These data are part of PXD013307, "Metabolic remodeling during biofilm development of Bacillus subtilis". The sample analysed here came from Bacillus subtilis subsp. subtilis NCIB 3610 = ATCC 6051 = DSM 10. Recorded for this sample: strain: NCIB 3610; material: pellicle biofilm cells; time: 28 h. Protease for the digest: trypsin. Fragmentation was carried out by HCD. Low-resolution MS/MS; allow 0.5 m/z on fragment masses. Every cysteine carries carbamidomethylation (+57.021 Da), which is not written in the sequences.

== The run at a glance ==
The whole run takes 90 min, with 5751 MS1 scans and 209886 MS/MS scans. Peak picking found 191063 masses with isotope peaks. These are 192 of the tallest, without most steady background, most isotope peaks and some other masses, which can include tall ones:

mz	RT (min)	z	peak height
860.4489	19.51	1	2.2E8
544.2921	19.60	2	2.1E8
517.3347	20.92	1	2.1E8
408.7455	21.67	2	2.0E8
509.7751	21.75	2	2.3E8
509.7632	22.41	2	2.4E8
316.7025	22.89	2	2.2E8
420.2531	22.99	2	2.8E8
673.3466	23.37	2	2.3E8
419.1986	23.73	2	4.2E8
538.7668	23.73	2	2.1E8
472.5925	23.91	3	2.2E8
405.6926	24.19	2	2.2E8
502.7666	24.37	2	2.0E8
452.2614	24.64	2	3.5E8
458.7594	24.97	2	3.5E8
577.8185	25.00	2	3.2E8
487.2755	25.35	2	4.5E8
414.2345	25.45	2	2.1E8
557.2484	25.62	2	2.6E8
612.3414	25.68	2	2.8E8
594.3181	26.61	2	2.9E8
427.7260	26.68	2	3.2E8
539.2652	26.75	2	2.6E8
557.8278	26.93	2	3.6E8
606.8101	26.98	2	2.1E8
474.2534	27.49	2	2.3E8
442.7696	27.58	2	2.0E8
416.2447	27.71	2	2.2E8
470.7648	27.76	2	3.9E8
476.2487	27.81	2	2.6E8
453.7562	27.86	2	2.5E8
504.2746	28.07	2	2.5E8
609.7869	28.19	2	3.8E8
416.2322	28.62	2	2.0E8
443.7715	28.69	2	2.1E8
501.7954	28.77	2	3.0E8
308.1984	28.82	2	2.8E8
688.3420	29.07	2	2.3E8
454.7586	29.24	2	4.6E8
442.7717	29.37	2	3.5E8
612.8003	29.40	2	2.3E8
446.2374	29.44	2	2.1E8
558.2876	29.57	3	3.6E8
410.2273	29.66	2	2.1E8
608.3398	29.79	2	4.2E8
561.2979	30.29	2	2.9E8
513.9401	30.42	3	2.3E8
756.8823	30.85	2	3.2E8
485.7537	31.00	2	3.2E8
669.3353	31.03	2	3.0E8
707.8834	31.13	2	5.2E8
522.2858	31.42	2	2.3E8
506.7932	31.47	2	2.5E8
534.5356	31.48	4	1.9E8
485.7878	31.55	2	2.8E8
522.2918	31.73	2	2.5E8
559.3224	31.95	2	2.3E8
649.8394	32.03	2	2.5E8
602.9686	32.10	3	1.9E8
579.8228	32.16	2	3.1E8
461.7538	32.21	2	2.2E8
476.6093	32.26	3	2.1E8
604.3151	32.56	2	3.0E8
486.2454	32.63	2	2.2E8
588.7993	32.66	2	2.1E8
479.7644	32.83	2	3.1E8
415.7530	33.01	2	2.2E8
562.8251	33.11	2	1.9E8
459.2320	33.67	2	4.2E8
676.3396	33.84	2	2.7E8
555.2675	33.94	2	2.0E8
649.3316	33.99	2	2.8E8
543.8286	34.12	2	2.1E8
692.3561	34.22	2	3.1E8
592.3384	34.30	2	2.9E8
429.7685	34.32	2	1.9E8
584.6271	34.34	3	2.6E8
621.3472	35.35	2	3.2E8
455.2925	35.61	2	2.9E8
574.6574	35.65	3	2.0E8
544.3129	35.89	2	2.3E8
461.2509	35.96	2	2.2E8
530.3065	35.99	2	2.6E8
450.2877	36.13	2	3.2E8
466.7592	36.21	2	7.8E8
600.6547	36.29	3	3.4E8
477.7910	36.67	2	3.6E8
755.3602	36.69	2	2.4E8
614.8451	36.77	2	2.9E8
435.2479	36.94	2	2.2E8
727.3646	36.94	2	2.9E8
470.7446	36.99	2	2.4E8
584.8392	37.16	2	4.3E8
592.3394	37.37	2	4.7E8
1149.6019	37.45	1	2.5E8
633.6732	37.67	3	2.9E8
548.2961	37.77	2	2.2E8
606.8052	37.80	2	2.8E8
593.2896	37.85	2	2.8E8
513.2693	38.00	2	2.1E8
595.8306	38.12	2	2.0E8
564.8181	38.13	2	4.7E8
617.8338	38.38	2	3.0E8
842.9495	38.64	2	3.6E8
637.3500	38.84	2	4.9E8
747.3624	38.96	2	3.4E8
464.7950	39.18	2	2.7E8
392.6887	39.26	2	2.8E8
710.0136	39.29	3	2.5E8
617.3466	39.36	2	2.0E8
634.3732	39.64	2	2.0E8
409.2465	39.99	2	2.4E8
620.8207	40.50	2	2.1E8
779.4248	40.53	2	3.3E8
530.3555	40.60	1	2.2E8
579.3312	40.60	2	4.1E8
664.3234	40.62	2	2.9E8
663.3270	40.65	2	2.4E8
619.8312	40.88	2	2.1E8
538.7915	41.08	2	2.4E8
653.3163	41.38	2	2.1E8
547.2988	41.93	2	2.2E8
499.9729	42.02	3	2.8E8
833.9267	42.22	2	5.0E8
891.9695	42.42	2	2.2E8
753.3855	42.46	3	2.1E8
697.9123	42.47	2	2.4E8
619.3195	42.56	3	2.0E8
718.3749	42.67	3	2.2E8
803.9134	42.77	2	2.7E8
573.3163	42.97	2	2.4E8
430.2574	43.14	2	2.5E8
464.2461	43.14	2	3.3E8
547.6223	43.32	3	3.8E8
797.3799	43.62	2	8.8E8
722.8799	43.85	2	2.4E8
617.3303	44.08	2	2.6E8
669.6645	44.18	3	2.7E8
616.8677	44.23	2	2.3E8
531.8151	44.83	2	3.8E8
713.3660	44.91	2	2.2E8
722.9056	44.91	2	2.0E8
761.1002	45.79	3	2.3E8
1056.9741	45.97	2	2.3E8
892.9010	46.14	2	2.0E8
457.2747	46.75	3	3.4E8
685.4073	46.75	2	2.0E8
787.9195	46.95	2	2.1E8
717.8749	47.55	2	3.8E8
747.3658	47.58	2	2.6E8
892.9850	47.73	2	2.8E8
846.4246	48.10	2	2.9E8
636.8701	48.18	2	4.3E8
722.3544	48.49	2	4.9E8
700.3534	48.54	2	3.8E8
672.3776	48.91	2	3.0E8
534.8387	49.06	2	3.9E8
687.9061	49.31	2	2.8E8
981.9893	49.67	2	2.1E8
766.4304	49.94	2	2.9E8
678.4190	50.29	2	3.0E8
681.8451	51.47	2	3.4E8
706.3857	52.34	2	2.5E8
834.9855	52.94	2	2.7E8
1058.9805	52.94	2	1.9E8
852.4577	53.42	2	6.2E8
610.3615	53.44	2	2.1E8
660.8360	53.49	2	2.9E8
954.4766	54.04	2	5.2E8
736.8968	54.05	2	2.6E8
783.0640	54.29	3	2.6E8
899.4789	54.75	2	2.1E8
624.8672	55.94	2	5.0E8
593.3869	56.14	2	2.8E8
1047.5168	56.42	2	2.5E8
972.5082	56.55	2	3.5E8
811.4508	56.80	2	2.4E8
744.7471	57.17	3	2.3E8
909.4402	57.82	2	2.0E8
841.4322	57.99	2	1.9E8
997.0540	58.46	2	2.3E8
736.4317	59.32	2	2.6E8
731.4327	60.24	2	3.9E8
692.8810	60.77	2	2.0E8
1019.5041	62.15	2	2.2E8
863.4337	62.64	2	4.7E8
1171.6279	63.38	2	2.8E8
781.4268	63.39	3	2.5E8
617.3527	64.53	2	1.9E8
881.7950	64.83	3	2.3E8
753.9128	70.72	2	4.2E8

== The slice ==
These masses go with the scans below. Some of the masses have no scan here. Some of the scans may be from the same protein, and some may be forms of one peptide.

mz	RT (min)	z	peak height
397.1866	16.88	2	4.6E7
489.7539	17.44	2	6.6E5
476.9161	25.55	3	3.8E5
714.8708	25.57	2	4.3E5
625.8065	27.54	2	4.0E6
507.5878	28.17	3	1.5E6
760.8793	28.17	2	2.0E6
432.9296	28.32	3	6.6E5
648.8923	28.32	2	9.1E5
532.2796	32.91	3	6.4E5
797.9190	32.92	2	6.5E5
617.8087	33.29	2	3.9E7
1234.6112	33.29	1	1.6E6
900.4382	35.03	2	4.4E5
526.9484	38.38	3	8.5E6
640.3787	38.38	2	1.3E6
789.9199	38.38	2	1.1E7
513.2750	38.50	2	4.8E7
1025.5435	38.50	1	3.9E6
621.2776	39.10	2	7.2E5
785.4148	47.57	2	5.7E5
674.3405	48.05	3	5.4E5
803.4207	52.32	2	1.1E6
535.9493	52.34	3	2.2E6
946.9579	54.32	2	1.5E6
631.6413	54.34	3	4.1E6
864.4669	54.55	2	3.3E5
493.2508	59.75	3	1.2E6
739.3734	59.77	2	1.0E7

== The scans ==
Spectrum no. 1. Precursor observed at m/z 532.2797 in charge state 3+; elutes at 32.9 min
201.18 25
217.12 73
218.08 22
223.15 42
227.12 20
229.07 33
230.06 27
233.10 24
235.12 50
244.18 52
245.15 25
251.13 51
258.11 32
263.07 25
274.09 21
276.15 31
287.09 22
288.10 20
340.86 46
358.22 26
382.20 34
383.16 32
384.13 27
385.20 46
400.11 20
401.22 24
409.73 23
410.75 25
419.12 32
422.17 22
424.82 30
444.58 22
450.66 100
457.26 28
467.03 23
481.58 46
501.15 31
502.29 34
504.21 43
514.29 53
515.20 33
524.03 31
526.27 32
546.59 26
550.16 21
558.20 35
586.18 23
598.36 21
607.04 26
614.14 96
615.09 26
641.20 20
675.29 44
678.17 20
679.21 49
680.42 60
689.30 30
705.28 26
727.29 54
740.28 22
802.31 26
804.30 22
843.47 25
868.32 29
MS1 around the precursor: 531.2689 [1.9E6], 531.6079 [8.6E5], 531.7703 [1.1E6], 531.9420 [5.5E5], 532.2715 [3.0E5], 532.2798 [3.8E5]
Best hit: GRADTLIYM[Oxidation]TVNPK (prob. 99%)
Peak assignments: 614.14 b6; 727.29 b7; 244.18 y2; 251.13 b5^2; 558.20 y5; 526.27 parent-H2O^3; 501.15 b5; 868.32 y7; 457.26 y4; 705.28 y6; 358.22 y3; 615.09 b6+i; 598.36 y10^2; 400.11 b4; 227.12 y2-NH3

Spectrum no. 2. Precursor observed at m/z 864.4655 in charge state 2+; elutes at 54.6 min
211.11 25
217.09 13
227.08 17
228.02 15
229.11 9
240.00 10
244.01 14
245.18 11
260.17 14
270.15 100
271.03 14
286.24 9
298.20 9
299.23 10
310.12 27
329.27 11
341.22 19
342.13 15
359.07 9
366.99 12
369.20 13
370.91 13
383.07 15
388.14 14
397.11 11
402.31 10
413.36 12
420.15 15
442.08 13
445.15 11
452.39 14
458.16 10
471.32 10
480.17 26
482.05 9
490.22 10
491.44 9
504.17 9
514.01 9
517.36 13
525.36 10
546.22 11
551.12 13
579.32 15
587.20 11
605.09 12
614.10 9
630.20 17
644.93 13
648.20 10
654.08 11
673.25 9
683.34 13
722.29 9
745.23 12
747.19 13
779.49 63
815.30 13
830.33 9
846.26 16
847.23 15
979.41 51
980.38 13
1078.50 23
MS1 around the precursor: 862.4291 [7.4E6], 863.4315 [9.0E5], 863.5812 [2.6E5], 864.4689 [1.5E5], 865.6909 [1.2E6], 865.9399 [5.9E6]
Best hit: VAPGDPLVSFDLEQIK (prob. 99%)
Peak assignments: 779.49 y14^2; 979.41 y8; 1078.50 y9; 630.20 y5; 388.14 y3; 260.17 y2; 980.38 y8+i; 644.93 y11^2; 517.36 y4; 745.23 y6; 490.22 y8^2; 240.00 a3

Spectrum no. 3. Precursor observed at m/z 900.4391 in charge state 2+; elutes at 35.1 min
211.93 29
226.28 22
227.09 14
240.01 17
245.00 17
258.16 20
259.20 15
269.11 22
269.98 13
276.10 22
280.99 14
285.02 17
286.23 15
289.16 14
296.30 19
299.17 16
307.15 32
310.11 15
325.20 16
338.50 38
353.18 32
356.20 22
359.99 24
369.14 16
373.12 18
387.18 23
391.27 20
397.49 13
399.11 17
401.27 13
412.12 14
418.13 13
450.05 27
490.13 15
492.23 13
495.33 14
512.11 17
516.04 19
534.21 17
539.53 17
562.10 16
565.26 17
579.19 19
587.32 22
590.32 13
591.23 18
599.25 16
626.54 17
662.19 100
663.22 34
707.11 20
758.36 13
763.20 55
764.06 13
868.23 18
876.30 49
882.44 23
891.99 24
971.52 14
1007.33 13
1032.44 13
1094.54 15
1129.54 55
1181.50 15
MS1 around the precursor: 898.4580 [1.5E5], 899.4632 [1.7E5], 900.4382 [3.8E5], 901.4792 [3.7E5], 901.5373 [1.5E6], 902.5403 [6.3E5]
Best hit: unassigned

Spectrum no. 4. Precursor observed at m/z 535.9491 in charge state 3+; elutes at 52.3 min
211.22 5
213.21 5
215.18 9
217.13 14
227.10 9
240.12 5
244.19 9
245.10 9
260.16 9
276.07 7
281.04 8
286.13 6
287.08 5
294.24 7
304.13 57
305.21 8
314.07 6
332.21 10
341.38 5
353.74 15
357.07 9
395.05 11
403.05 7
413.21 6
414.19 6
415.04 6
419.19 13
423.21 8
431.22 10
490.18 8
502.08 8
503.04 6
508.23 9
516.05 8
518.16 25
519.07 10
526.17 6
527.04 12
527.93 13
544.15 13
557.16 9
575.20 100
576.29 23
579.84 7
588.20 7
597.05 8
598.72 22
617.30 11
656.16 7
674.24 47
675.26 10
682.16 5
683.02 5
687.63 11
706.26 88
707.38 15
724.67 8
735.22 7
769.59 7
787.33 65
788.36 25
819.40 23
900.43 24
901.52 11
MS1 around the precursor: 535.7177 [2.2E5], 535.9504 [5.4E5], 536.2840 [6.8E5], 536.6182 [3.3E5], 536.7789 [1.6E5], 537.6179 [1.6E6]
Best hit: KDPFSVLIMGVDER (prob. 99%)
Peak assignments: 575.20 y5 or b5; 706.26 y6; 787.33 b7; 304.13 y2; 674.24 b6; 788.36 b7+i; 518.16 y4; 900.43 b8; 819.40 y7; 707.38 y6+i; 353.74 y6^2; 419.19 y3; 901.52 b8+i; 519.07 y4+i; 675.26 b6+i; 557.16 b5-H2O or y5-H2O; 244.19 b2; 286.13 y2-H2O

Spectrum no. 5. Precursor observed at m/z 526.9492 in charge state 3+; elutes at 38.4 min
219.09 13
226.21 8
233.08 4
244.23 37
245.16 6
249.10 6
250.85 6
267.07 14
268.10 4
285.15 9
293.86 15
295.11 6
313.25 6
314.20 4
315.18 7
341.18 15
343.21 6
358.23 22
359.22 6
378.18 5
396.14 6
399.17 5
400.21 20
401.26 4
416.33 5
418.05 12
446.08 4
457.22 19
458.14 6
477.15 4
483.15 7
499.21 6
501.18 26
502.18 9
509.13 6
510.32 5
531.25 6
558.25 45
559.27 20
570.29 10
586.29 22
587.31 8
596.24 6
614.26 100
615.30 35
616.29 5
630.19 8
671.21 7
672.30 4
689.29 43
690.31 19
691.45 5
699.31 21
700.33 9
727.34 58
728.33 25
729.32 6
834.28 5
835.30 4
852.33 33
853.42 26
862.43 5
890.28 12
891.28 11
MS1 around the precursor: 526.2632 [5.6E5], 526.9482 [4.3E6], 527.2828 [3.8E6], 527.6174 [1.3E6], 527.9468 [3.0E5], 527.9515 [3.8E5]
Relative to scan 1, the neutral mass is about 15.99 Da lighter. Shared peaks include scan 1's b4, b5, b6, b7, y2, y3, y4 and y5. Shifted by that mass: that scan's y6 to 689.29, y7 to 852.33.
Best hit: GRADTLIYMTVNPK (prob. 99%)
Peak assignments: 614.26 b6; 727.34 b7; 558.25 y5; 689.29 y6; 244.23 y2; 615.30 b6+i; 852.33 y7; 501.18 b5; 728.33 b7+i; 586.29 a6; 358.23 y3; 559.27 y5+i; 400.21 b4; 457.22 y4; 690.31 y6+i; 267.07 b3-H2O; 890.28 b8; 285.15 b3; 502.18 b5+i; 596.24 b6-H2O; 458.14 y4+i; 359.22 y3+i; 401.26 b4+i

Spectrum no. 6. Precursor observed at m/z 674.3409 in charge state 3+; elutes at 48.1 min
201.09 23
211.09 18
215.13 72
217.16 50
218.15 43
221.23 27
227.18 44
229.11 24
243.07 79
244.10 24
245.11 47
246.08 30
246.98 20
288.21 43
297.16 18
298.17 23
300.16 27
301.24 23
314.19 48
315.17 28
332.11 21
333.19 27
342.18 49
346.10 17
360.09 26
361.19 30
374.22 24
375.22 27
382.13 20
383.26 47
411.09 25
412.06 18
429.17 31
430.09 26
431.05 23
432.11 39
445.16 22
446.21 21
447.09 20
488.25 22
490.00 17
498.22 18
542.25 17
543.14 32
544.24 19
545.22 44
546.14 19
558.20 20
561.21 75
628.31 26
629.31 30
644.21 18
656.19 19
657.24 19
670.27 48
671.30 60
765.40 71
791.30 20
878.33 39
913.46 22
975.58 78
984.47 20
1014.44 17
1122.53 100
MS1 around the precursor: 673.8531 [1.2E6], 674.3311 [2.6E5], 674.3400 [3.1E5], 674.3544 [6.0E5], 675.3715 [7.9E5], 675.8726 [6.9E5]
Best hit: KDPFSVLIMGVDERDGDK (prob. 45%) or SGTELKGDWLDKMLNADK (prob. 5%) or none of these (prob. 50%)
The fragments do not clearly separate these candidates.
Peak assignments (top candidate): 561.21 y10^2 or y15^3; 245.11 b4^2 or y2-NH3; 545.22 b10^2; 288.21 b5^2; 488.25 b4; 558.20 b5-NH3

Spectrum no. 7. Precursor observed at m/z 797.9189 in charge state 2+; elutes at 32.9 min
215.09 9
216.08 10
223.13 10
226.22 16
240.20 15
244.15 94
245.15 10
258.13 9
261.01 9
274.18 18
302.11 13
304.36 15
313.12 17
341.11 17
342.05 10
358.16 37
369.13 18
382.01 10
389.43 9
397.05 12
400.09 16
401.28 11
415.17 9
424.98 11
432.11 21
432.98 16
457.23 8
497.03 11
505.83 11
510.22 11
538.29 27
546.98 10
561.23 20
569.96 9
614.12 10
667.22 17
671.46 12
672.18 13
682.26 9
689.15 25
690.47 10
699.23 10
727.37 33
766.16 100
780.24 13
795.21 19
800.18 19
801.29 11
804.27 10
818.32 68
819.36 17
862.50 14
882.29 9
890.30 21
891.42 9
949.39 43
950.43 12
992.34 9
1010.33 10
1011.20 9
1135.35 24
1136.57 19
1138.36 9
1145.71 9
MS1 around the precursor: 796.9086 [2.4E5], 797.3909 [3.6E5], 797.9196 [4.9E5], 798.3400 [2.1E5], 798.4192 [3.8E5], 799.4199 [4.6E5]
The same neutral mass as scan 1, in a different charge state and at about the same time. The peaks in common include that scan's b4, b7, y2, y3 and y4.
Best hit: GRADTLIYM[Oxidation]TVNPK (prob. 99%)
Peak assignments: 244.15 y2; 358.16 y3; 727.37 b7; 341.11 y3-NH3; 400.09 b4; 457.23 y4

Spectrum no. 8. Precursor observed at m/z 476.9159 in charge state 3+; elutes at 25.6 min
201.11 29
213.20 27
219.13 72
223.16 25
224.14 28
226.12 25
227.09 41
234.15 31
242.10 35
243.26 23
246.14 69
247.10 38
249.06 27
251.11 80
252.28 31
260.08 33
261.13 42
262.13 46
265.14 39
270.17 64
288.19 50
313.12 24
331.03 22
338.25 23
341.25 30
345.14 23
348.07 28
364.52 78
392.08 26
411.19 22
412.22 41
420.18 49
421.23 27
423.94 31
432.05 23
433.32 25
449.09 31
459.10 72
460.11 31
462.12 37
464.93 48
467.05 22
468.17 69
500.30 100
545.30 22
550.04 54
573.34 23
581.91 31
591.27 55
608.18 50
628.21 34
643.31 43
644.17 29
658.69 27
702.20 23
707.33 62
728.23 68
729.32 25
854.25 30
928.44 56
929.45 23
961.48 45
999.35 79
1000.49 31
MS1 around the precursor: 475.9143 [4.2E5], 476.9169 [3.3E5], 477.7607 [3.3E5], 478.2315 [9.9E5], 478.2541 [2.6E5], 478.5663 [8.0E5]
Best hit: AASTVASIHESIDK (prob. 99%)
Peak assignments: 500.30 y9^2; 999.35 y9; 728.23 y6; 928.44 y8; 591.27 y5; 550.04 y10^2; 420.18 b9^2; 464.93 y8^2; 262.13 y2; 412.22 b5-H2O or y7-H2O^2; 462.12 y4; 1000.49 y9+i; 729.32 y6+i; 313.12 b4-H2O; 573.34 y5-H2O; 929.45 y8+i; 331.03 b4

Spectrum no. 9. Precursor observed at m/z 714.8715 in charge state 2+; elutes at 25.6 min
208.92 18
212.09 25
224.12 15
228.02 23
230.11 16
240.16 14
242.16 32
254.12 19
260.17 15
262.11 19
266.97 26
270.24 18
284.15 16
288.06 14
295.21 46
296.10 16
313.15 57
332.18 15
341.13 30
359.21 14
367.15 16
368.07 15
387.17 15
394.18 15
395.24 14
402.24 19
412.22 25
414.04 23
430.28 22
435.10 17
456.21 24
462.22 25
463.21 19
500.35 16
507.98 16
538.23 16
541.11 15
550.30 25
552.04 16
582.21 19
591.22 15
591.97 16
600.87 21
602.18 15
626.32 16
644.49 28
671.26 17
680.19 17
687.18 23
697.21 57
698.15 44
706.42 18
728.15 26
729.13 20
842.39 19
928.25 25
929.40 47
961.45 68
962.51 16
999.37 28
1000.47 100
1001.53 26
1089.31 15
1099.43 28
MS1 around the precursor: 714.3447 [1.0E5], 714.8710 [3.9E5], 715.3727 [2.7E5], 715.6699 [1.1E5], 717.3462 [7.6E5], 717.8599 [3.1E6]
The same neutral mass as scan 8, in a different charge state and at about the same time. The peaks in common include that scan's y2, y4, y5, y6, y8, y9 and y9^2.
Best hit: AASTVASIHESIDK (prob. 99%)
Peak assignments: 313.15 b4-H2O; 999.37 y9; 728.15 y6; 212.09 b3-H2O; 928.25 y8; 412.22 b5-H2O or y7-H2O^2; 462.22 y4; 430.28 b5; 262.11 y2; 230.11 b3; 500.35 y9^2; 591.22 y5

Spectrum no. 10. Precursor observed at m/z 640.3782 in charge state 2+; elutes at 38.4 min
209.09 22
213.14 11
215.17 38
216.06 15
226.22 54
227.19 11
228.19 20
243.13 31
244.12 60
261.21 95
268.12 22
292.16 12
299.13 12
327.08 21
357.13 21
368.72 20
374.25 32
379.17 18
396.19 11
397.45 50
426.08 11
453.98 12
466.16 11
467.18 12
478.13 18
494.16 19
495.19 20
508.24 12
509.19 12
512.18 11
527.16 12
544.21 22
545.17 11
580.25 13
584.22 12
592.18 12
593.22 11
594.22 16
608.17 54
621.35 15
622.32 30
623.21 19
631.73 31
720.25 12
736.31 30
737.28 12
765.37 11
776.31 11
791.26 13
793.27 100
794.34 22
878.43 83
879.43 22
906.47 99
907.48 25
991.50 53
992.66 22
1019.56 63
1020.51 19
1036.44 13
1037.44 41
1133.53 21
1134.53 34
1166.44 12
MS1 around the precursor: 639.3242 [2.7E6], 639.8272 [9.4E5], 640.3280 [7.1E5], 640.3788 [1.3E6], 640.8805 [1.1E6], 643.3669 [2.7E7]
Best hit: [Gln->pyro-Glu]-QRQVIQGIINK (prob. 99%)
Peak assignments: 793.27 b7; 906.47 b8; 261.21 y2; 1019.56 b9; 608.17 b5; 397.45 b7^2; 374.25 y3; 631.73 parent-H2O^2; 243.13 y2-H2O; 736.31 b6; 907.48 b8+i; 544.21 y5; 268.12 b2; 794.34 b7+i; 357.13 y3-NH3; 1133.53 b10; 495.19 b4; 1020.51 b9+i; 379.17 b3-NH3; 478.13 b4-NH3; 737.28 b6+i; 467.18 a4; 396.19 b3; 776.31 b7-NH3

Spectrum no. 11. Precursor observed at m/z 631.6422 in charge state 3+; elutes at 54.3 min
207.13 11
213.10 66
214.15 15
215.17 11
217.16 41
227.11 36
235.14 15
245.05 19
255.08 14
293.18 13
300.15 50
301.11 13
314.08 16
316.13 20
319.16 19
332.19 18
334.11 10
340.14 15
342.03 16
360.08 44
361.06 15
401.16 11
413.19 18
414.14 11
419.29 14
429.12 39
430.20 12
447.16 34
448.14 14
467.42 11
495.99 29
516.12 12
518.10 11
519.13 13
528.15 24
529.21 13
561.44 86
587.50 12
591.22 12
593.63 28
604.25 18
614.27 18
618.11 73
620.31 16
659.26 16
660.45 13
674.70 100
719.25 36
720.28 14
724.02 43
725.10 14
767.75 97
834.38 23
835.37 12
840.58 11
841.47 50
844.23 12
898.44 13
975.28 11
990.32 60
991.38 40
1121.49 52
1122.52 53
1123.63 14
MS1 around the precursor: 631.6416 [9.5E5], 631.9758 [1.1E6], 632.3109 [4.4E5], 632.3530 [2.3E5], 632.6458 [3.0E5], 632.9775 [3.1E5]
Best hit: DPFSVLIMGVDERDGDK (prob. 99%)
Peak assignments: 674.70 y12^2; 767.75 y14^2; 561.44 y10^2; 618.11 y11^2; 213.10 b2; 990.32 y9; 1121.49 y10; 360.08 b3; 724.02 y13^2; 991.38 y9+i; 429.12 b4-H2O; 719.25 y6; 447.16 b4; 495.99 y9^2; 593.63 y16^3; 834.38 y7; 319.16 y3; 332.19 a3; 659.26 b6; 361.06 b3+i; 720.28 y6+i; 448.14 b4+i; 430.20 b4-H2O+i; 835.37 y7+i; 467.42 y8^2

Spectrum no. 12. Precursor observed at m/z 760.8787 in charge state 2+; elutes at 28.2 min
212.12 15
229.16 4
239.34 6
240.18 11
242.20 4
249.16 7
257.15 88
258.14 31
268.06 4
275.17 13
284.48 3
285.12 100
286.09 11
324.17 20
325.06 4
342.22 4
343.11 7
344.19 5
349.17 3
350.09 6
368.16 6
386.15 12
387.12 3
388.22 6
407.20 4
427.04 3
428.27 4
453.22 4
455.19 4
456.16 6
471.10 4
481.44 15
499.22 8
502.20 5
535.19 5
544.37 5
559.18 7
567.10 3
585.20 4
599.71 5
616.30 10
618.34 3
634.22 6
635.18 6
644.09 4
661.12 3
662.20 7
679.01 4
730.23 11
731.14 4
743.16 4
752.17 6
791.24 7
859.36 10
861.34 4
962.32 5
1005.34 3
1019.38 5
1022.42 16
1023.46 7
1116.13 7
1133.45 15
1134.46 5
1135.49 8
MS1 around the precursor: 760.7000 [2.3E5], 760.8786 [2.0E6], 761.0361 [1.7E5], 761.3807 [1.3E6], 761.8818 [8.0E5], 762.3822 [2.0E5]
Best hit: HFTIYENGGNIQK (prob. 99%)
Peak assignments: 285.12 b2; 257.15 a2; 1022.42 y9; 1133.45 b10; 275.17 y2; 386.15 b3; 730.23 y7; 859.36 y8; 616.30 y6; 499.22 b4; 1135.49 y10; 662.20 b5; 1023.46 y9+i; 791.24 b6; 368.16 b3-H2O; 388.22 y3; 634.22 a5; 962.32 b8; 1019.38 b9; 1134.46 b10+i; 502.20 y4; 731.14 y7+i; 1005.34 y9-NH3; 387.12 b3+i

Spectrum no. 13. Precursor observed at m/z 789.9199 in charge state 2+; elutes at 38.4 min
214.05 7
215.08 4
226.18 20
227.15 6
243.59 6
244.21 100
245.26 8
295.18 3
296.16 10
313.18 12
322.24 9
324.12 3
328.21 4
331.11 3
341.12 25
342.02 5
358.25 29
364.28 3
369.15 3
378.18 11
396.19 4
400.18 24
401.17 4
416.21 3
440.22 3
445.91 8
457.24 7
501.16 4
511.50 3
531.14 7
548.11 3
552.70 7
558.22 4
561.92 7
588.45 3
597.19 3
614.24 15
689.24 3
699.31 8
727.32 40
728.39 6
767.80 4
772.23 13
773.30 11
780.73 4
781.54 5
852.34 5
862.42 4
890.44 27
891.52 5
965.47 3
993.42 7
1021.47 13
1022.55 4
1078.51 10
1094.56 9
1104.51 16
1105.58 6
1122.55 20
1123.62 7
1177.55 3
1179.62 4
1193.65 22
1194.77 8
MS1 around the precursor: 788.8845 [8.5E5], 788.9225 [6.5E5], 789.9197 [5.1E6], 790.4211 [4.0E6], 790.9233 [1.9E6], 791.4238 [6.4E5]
Same neutral mass as scan 5, in a different charge state and at about the same time. Shared peaks include scan 5's b7, b8, y2, y3, y4, y5, y6 and y7.
Best hit: GRADTLIYMTVNPK (prob. 99%)
Peak assignments: 244.21 y2; 727.32 b7; 358.25 y3; 890.44 b8; 341.12 y3-NH3; 400.18 b4; 1193.65 a11; 1122.55 b10; 226.18 y2-H2O; 1104.51 b10-H2O; 614.24 b6; 1021.47 b9; 1078.51 y9; 1094.56 a10; 445.91 b8^2; 699.31 a7; 214.05 b2; 1123.62 b10+i; 457.24 y4; 728.39 b7+i; 891.52 b8+i; 852.34 y7; 862.42 a8; 558.22 y5; 501.16 b5; 401.17 b4+i; 1022.55 b9+i; 1179.62 y10; 689.24 y6; 597.19 b6-NH3; 965.47 y8; 440.22 y4-NH3

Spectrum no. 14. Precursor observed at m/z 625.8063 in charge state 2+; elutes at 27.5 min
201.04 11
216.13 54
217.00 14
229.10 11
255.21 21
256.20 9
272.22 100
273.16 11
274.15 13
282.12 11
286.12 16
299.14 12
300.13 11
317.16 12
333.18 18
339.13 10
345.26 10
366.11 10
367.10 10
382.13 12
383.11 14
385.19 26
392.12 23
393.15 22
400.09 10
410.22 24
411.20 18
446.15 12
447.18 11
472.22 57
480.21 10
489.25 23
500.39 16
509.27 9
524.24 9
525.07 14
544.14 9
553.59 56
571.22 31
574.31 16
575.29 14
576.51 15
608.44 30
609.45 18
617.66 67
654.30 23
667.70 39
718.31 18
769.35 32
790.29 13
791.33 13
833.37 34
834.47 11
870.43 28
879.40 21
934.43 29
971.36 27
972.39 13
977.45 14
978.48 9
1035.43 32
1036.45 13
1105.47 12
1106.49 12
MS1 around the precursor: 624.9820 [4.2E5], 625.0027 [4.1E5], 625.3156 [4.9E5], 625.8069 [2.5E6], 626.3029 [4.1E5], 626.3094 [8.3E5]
Best hit: TNTTDM[Oxidation]VSIPR (prob. 99%)
Peak assignments: 272.22 y2; 617.66 parent-NH3^2; 472.22 y4; 216.13 b2; 833.37 y7; 1035.43 y9; 571.22 y5; 934.43 y8; 385.19 y3; 718.31 y6; 286.12 y5^2; 1036.45 y9+i; 317.16 b3; 299.14 b3-H2O; 834.47 y7+i; 400.09 b4-H2O

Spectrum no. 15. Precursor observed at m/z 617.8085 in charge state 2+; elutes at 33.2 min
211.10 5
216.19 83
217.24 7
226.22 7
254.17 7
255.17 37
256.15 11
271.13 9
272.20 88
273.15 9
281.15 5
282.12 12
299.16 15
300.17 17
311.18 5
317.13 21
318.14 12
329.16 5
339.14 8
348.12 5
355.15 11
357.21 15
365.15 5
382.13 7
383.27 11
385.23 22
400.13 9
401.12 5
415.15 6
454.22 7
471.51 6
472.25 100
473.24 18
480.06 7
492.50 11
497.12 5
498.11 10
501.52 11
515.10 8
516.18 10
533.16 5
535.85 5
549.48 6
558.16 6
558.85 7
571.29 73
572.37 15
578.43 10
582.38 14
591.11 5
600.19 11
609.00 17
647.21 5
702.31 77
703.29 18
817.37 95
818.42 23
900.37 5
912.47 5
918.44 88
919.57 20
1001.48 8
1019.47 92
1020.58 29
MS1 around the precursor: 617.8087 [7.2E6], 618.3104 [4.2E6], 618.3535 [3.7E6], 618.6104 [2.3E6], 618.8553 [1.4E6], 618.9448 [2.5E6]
Against scan 14, the neutral mass is about 16.00 Da lighter. The peaks in common include that scan's b2, b3, y2, y3, y4 and y5. Shifted by that mass: that scan's y6 to 702.31, y7 to 817.37, y8 to 918.44, y9 to 1019.47.
Best hit: TNTTDMVSIPR (prob. 99%)
Peak assignments: 472.25 y4; 817.37 y7; 1019.47 y9; 272.20 y2; 918.44 y8; 216.19 b2; 702.31 y6; 571.29 y5; 1020.58 y9+i; 818.42 y7+i; 385.23 y3; 317.13 b3; 919.57 y8+i; 703.29 y6+i; 473.24 y4+i; 609.00 parent-H2O^2; 300.17 b3-NH3; 572.37 y5+i; 299.16 b3-H2O; 516.18 b5-NH3; 400.13 b4-H2O; 1001.48 y9-H2O; 515.10 b5-H2O; 254.17 y2-H2O; 454.22 y4-H2O; 900.37 y8-H2O; 533.16 b5; 647.21 b6-NH3

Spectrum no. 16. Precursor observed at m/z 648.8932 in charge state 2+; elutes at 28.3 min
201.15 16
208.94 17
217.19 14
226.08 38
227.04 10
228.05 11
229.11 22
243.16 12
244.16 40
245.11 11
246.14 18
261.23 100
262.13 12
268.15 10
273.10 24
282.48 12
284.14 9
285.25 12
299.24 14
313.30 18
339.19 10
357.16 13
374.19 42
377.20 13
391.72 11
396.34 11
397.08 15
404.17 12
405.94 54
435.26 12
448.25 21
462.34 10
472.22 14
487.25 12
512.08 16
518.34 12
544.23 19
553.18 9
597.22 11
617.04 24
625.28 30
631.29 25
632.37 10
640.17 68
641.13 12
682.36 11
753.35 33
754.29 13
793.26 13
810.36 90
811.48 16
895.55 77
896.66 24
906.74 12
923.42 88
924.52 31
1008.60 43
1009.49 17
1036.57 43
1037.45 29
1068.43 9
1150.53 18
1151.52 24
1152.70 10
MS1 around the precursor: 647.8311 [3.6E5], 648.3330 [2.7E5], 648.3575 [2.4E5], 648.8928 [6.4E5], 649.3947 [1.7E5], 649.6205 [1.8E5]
Relative to scan 10, this peptide measures about 17.03 Da heavier. The peaks in common include that scan's y2, y3 and y5. Shifted by that mass, divided by the ion's charge: that scan's b4 to 512.08, b5 to 625.28, b6 to 753.35, b7 to 810.36, b7^2 to 405.94.
Best hit: QRQVIQGIINK (prob. 99%)
Peak assignments: 261.23 y2; 810.36 b7; 923.42 b8; 640.17 parent-H2O^2; 405.94 b7^2; 1036.57 b9; 374.19 y3; 753.35 b6; 924.52 b8+i; 625.28 b5; 1037.45 b9+i; 544.23 y5; 313.30 b5^2; 1150.53 b10; 512.08 b4; 811.48 b7+i; 793.26 b7-NH3; 357.16 y3-NH3; 754.29 b6+i; 487.25 y4; 462.34 b8^2; 268.15 b2-NH3

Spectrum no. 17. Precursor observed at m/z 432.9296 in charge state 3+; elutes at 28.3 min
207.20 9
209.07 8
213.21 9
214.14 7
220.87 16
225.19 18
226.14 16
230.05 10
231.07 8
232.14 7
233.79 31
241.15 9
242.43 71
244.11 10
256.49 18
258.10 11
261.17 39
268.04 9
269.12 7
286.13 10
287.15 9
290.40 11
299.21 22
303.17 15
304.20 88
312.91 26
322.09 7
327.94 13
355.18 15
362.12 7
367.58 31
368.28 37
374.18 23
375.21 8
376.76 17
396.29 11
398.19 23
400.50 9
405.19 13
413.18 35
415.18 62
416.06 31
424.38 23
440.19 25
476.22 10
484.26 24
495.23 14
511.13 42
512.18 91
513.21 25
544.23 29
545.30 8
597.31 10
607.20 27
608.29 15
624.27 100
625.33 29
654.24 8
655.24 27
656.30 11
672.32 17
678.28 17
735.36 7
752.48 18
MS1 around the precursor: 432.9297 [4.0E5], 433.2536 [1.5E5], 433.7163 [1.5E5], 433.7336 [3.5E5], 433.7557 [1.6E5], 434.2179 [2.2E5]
The same neutral mass as scan 16, at another charge and at about the same time. Recurring here: scan 16's b4, y2, y3 and y5.
Best hit: QRQVIQGIINK (prob. 99%)
Peak assignments: 512.18 b4; 304.20 b5-H2O^2; 261.17 y2; 368.28 b6-H2O^2; 413.18 b3; 544.23 y5; 513.21 b4+i; 484.26 a4; 374.18 y3; 672.32 y6; 495.23 b4-NH3; 244.11 y2-NH3 or y4^2; 207.20 b3^2; 375.21 y3+i; 545.30 y5+i; 735.36 b6-H2O

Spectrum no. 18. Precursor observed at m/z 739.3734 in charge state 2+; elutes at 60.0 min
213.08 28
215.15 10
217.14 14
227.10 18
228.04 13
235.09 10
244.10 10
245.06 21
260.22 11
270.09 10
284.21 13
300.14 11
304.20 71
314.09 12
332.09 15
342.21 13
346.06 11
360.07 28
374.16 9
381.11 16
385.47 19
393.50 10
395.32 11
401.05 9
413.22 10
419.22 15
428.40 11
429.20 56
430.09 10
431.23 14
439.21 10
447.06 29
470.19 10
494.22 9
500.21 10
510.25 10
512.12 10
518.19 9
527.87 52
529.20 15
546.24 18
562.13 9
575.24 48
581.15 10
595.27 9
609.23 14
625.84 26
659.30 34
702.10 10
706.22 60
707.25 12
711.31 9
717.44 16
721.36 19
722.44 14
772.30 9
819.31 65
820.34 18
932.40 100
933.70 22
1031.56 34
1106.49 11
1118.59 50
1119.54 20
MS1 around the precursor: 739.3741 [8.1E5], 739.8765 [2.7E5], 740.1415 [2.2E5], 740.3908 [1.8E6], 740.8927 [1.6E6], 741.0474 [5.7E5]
Relative to scan 4, this peptide measures about 128.09 Da lighter. Shared peaks include that scan's y2, y3, y4, y6 and y7. Shifted by that mass: scan 4's b6 to 546.24 (b5 here), b7 to 659.30 (b6 here), b8 to 772.30 (b7 here).
Best hit: DPFSVLIMGVDER (prob. 99%)
Peak assignments: 932.40 y8; 304.20 y2; 819.31 y7; 706.22 y6; 429.20 b4-H2O; 1118.59 y10; 575.24 y5; 1031.56 y9; 659.30 b6; 447.06 b4; 360.07 b3; 213.08 b2; 1119.54 y10+i; 546.24 b5; 820.34 y7+i; 419.22 y3; 332.09 a3; 707.25 y6+i; 500.21 y4-H2O; 430.09 b4-H2O+i; 772.30 b7; 518.19 y4

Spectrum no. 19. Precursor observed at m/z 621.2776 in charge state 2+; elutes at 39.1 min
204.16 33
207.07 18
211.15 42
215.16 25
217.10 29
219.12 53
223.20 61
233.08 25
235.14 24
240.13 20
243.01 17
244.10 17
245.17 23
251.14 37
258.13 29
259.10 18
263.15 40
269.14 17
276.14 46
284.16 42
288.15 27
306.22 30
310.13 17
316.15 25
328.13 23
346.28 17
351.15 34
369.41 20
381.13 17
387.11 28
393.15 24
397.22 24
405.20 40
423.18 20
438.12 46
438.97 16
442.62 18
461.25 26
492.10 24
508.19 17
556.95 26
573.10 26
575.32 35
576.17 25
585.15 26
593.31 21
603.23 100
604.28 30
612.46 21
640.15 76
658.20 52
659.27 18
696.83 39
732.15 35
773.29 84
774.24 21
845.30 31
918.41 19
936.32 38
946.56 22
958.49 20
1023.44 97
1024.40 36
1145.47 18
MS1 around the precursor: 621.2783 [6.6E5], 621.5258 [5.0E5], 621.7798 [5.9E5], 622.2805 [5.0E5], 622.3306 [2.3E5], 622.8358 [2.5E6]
Best hit: AFSYDGYSFGK (prob. 99%)
Peak assignments: 1023.44 y9; 773.29 y7; 219.12 b2; 658.20 y6; 438.12 y4; 936.32 y8; 1024.40 y9+i; 351.15 y3; 204.16 y2; 306.22 b3; 387.11 y7^2; 288.15 b3-H2O; 612.46 parent-H2O^2; 774.24 y7+i; 918.41 y8-H2O; 659.27 y6+i; 438.97 y4+i

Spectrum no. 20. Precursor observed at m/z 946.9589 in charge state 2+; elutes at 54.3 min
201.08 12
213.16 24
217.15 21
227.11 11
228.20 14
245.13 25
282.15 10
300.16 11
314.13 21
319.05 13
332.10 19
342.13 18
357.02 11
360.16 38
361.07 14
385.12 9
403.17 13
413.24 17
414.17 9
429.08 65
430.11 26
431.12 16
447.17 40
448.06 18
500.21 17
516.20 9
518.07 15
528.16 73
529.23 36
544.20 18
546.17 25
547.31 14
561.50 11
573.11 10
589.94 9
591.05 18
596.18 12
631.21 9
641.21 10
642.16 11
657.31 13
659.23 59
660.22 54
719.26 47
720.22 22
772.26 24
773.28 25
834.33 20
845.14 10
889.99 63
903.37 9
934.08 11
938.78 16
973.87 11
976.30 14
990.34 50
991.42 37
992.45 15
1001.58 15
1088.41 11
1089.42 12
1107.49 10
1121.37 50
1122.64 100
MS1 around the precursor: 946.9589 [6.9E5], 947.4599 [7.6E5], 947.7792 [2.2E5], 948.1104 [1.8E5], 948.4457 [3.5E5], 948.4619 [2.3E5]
Same neutral mass as scan 11, at another charge and at about the same time. Shared peaks include scan 11's b3, b4, b6, y3, y6, y7, y9 and y10.
Best hit: DPFSVLIMGVDERDGDK (prob. 99%)
Peak assignments: 528.16 b5-H2O; 429.08 b4-H2O; 659.23 b6; 1121.37 y10; 990.34 y9; 719.26 y6; 447.17 b4; 360.16 b3; 991.42 y9+i; 430.11 b4-H2O+i; 546.17 b5; 213.16 b2; 772.26 b7; 720.22 y6+i; 834.33 y7; 332.10 a3; 342.13 b3-H2O; 319.05 y3; 641.21 b6-H2O; 631.21 a6; 903.37 b8

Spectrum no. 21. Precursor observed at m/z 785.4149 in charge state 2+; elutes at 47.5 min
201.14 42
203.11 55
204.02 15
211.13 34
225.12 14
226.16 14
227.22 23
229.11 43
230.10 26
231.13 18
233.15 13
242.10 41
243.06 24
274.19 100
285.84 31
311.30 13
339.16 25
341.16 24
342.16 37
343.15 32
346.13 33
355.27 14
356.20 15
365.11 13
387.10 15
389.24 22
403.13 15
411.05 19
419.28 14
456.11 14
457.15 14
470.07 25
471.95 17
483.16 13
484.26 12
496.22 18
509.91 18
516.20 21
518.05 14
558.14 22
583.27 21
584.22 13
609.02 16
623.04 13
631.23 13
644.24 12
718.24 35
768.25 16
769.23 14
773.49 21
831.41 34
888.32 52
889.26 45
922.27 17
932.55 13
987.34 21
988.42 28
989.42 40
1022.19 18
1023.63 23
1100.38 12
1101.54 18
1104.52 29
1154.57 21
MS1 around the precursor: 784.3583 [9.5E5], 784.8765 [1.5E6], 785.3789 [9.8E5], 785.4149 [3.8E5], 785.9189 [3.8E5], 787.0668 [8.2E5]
Best hit: DILQLVGGEENVQR (prob. 99%)
Peak assignments: 888.32 y8; 229.11 b2; 201.14 a2; 342.16 b3; 831.41 y7; 211.13 b2-H2O; 516.20 y4; 583.27 b5; 987.34 y9

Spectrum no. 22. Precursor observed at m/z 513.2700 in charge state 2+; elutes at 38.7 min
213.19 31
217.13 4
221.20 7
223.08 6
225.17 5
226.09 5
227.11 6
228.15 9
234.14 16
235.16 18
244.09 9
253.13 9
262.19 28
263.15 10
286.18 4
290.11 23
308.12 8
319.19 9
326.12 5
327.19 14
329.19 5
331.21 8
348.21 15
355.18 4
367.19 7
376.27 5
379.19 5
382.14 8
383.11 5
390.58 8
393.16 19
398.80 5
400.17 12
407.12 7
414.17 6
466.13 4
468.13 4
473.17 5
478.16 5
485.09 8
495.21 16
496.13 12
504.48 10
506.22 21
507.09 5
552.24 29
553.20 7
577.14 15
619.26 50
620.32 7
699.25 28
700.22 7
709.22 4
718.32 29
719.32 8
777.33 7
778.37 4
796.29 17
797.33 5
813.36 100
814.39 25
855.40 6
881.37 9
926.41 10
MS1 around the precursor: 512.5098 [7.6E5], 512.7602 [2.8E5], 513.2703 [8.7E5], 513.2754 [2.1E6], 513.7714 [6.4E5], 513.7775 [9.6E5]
Best hit: GSYVLLMDK (prob. 99%)
Peak assignments: 619.26 y5; 718.32 y6; 262.19 y2; 290.11 b3-H2O; 506.22 y4; 393.16 y3; 504.48 parent-H2O^2; 881.37 y7; 244.09 y2-H2O; 308.12 b3; 719.32 y6+i; 620.32 y5+i; 407.12 b4; 507.09 y4+i; 379.19 a4

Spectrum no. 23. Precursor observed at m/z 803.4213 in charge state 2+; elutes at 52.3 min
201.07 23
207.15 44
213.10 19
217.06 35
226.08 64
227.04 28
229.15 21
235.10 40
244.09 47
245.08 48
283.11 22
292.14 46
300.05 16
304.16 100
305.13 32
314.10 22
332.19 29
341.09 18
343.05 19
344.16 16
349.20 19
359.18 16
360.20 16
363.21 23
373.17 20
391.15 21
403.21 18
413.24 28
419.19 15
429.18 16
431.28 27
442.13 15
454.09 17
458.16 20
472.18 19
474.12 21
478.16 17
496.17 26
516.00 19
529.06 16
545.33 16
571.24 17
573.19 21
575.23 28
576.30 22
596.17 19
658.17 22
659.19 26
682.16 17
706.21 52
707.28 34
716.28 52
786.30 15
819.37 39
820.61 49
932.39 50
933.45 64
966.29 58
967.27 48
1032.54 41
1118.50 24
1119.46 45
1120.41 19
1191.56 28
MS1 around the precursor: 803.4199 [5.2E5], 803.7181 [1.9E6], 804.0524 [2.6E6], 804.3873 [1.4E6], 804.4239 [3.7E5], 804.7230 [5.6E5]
Same neutral mass as scan 4, at another charge and at about the same time. Shared peaks include that scan's b2, y2, y3, y6 and y7.
Best hit: KDPFSVLIMGVDER (prob. 99%)
Peak assignments: 304.16 y2; 226.08 b2-H2O; 716.28 b13^2; 706.21 y6; 932.39 y8; 244.09 b2; 819.37 y7; 575.23 y5 or b5; 1118.50 y10; 341.09 b3; 419.19 y3

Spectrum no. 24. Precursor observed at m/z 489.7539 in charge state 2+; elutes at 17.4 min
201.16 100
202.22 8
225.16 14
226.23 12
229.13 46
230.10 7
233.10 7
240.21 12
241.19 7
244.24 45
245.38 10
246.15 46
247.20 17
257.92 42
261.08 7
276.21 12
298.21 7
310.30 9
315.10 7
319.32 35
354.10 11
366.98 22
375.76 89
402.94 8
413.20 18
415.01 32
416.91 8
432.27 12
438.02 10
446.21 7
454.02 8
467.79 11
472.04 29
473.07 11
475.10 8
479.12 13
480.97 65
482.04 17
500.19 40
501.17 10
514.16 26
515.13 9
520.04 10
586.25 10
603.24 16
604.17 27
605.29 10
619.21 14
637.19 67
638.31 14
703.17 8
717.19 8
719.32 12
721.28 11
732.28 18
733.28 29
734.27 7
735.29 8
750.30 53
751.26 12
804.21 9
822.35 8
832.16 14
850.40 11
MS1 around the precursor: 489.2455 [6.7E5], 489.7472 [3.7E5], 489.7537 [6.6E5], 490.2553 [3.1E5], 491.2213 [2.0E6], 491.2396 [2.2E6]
Best hit: DIIHSHEK (prob. 99%)
Peak assignments: 201.16 a2; 375.76 y6^2; 637.19 y5; 480.97 parent-H2O^2; 750.30 y6; 229.13 b2; 500.19 y4; 319.32 y5^2; 733.28 y6-NH3; 732.28 y6-H2O; 413.20 y3; 619.21 y5-H2O; 638.31 y5+i; 832.16 b7; 479.12 b4; 276.21 y2; 751.26 y6+i; 432.27 y7^2; 501.17 y4+i; 703.17 b6; 734.27 y6-NH3+i

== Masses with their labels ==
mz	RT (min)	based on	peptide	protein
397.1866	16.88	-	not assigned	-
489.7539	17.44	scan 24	DIIHSHEK	yvcN
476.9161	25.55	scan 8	AASTVASIHESIDK	tagU
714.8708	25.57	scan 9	AASTVASIHESIDK	tagU
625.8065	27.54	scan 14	TNTTDM[Oxidation]VSIPR	tagU
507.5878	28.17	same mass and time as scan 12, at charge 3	HFTIYENGGNIQK	yvcN
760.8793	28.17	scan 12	HFTIYENGGNIQK	yvcN
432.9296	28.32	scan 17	QRQVIQGIINK	tagU
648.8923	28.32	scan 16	QRQVIQGIINK	tagU
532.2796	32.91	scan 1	GRADTLIYM[Oxidation]TVNPK	tagU
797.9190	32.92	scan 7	GRADTLIYM[Oxidation]TVNPK	tagU
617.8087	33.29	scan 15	TNTTDMVSIPR	tagU
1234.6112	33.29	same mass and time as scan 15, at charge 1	TNTTDMVSIPR	tagU
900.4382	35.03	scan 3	not assigned	-
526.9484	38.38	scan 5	GRADTLIYMTVNPK	tagU
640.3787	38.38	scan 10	[Gln->pyro-Glu]-QRQVIQGIINK	tagU
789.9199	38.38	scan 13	GRADTLIYMTVNPK	tagU
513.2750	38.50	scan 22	GSYVLLMDK	yvcN
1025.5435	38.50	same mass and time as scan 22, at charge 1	GSYVLLMDK	yvcN
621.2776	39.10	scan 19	AFSYDGYSFGK	tagU
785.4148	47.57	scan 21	DILQLVGGEENVQR	bglP
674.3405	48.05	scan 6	KDPFSVLIMGVDERDGDK (only a guess)	tagU, if the peptide is right
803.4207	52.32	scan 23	KDPFSVLIMGVDER	tagU
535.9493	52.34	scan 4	KDPFSVLIMGVDER	tagU
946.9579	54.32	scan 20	DPFSVLIMGVDERDGDK	tagU
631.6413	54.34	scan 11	DPFSVLIMGVDERDGDK	tagU
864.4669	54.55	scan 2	VAPGDPLVSFDLEQIK	bglP
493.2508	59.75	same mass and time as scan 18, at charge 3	DPFSVLIMGVDER	tagU
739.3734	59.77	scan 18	DPFSVLIMGVDER	tagU

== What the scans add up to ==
- Scans 1, 4, 5, 7, 8, 9, 10, 11, 13, 14, 15, 16, 17, 18, 19, 20 and 23: 8 peptides of Polyisoprenyl-teichoic acid--peptidoglycan teichoic acid transferase TagU (tagU, Q02115). These scans cover residues 38-51, 64-106, 173-183 and 214-224 of its 306 residues. Scan 6 may belong here too.
- Scans 2 and 21: 2 peptides of PTS system beta-glucoside-specific EIIBCA component (bglP, P40739). These scans cover residues 9-22 and 555-570 of its 609 residues.
- Scans 12, 22 and 24: 3 peptides of Uncharacterized acetyltransferase YvcN (yvcN, O06977). These scans cover residues 161-169, 194-201 and 225-237 of its 254 residues.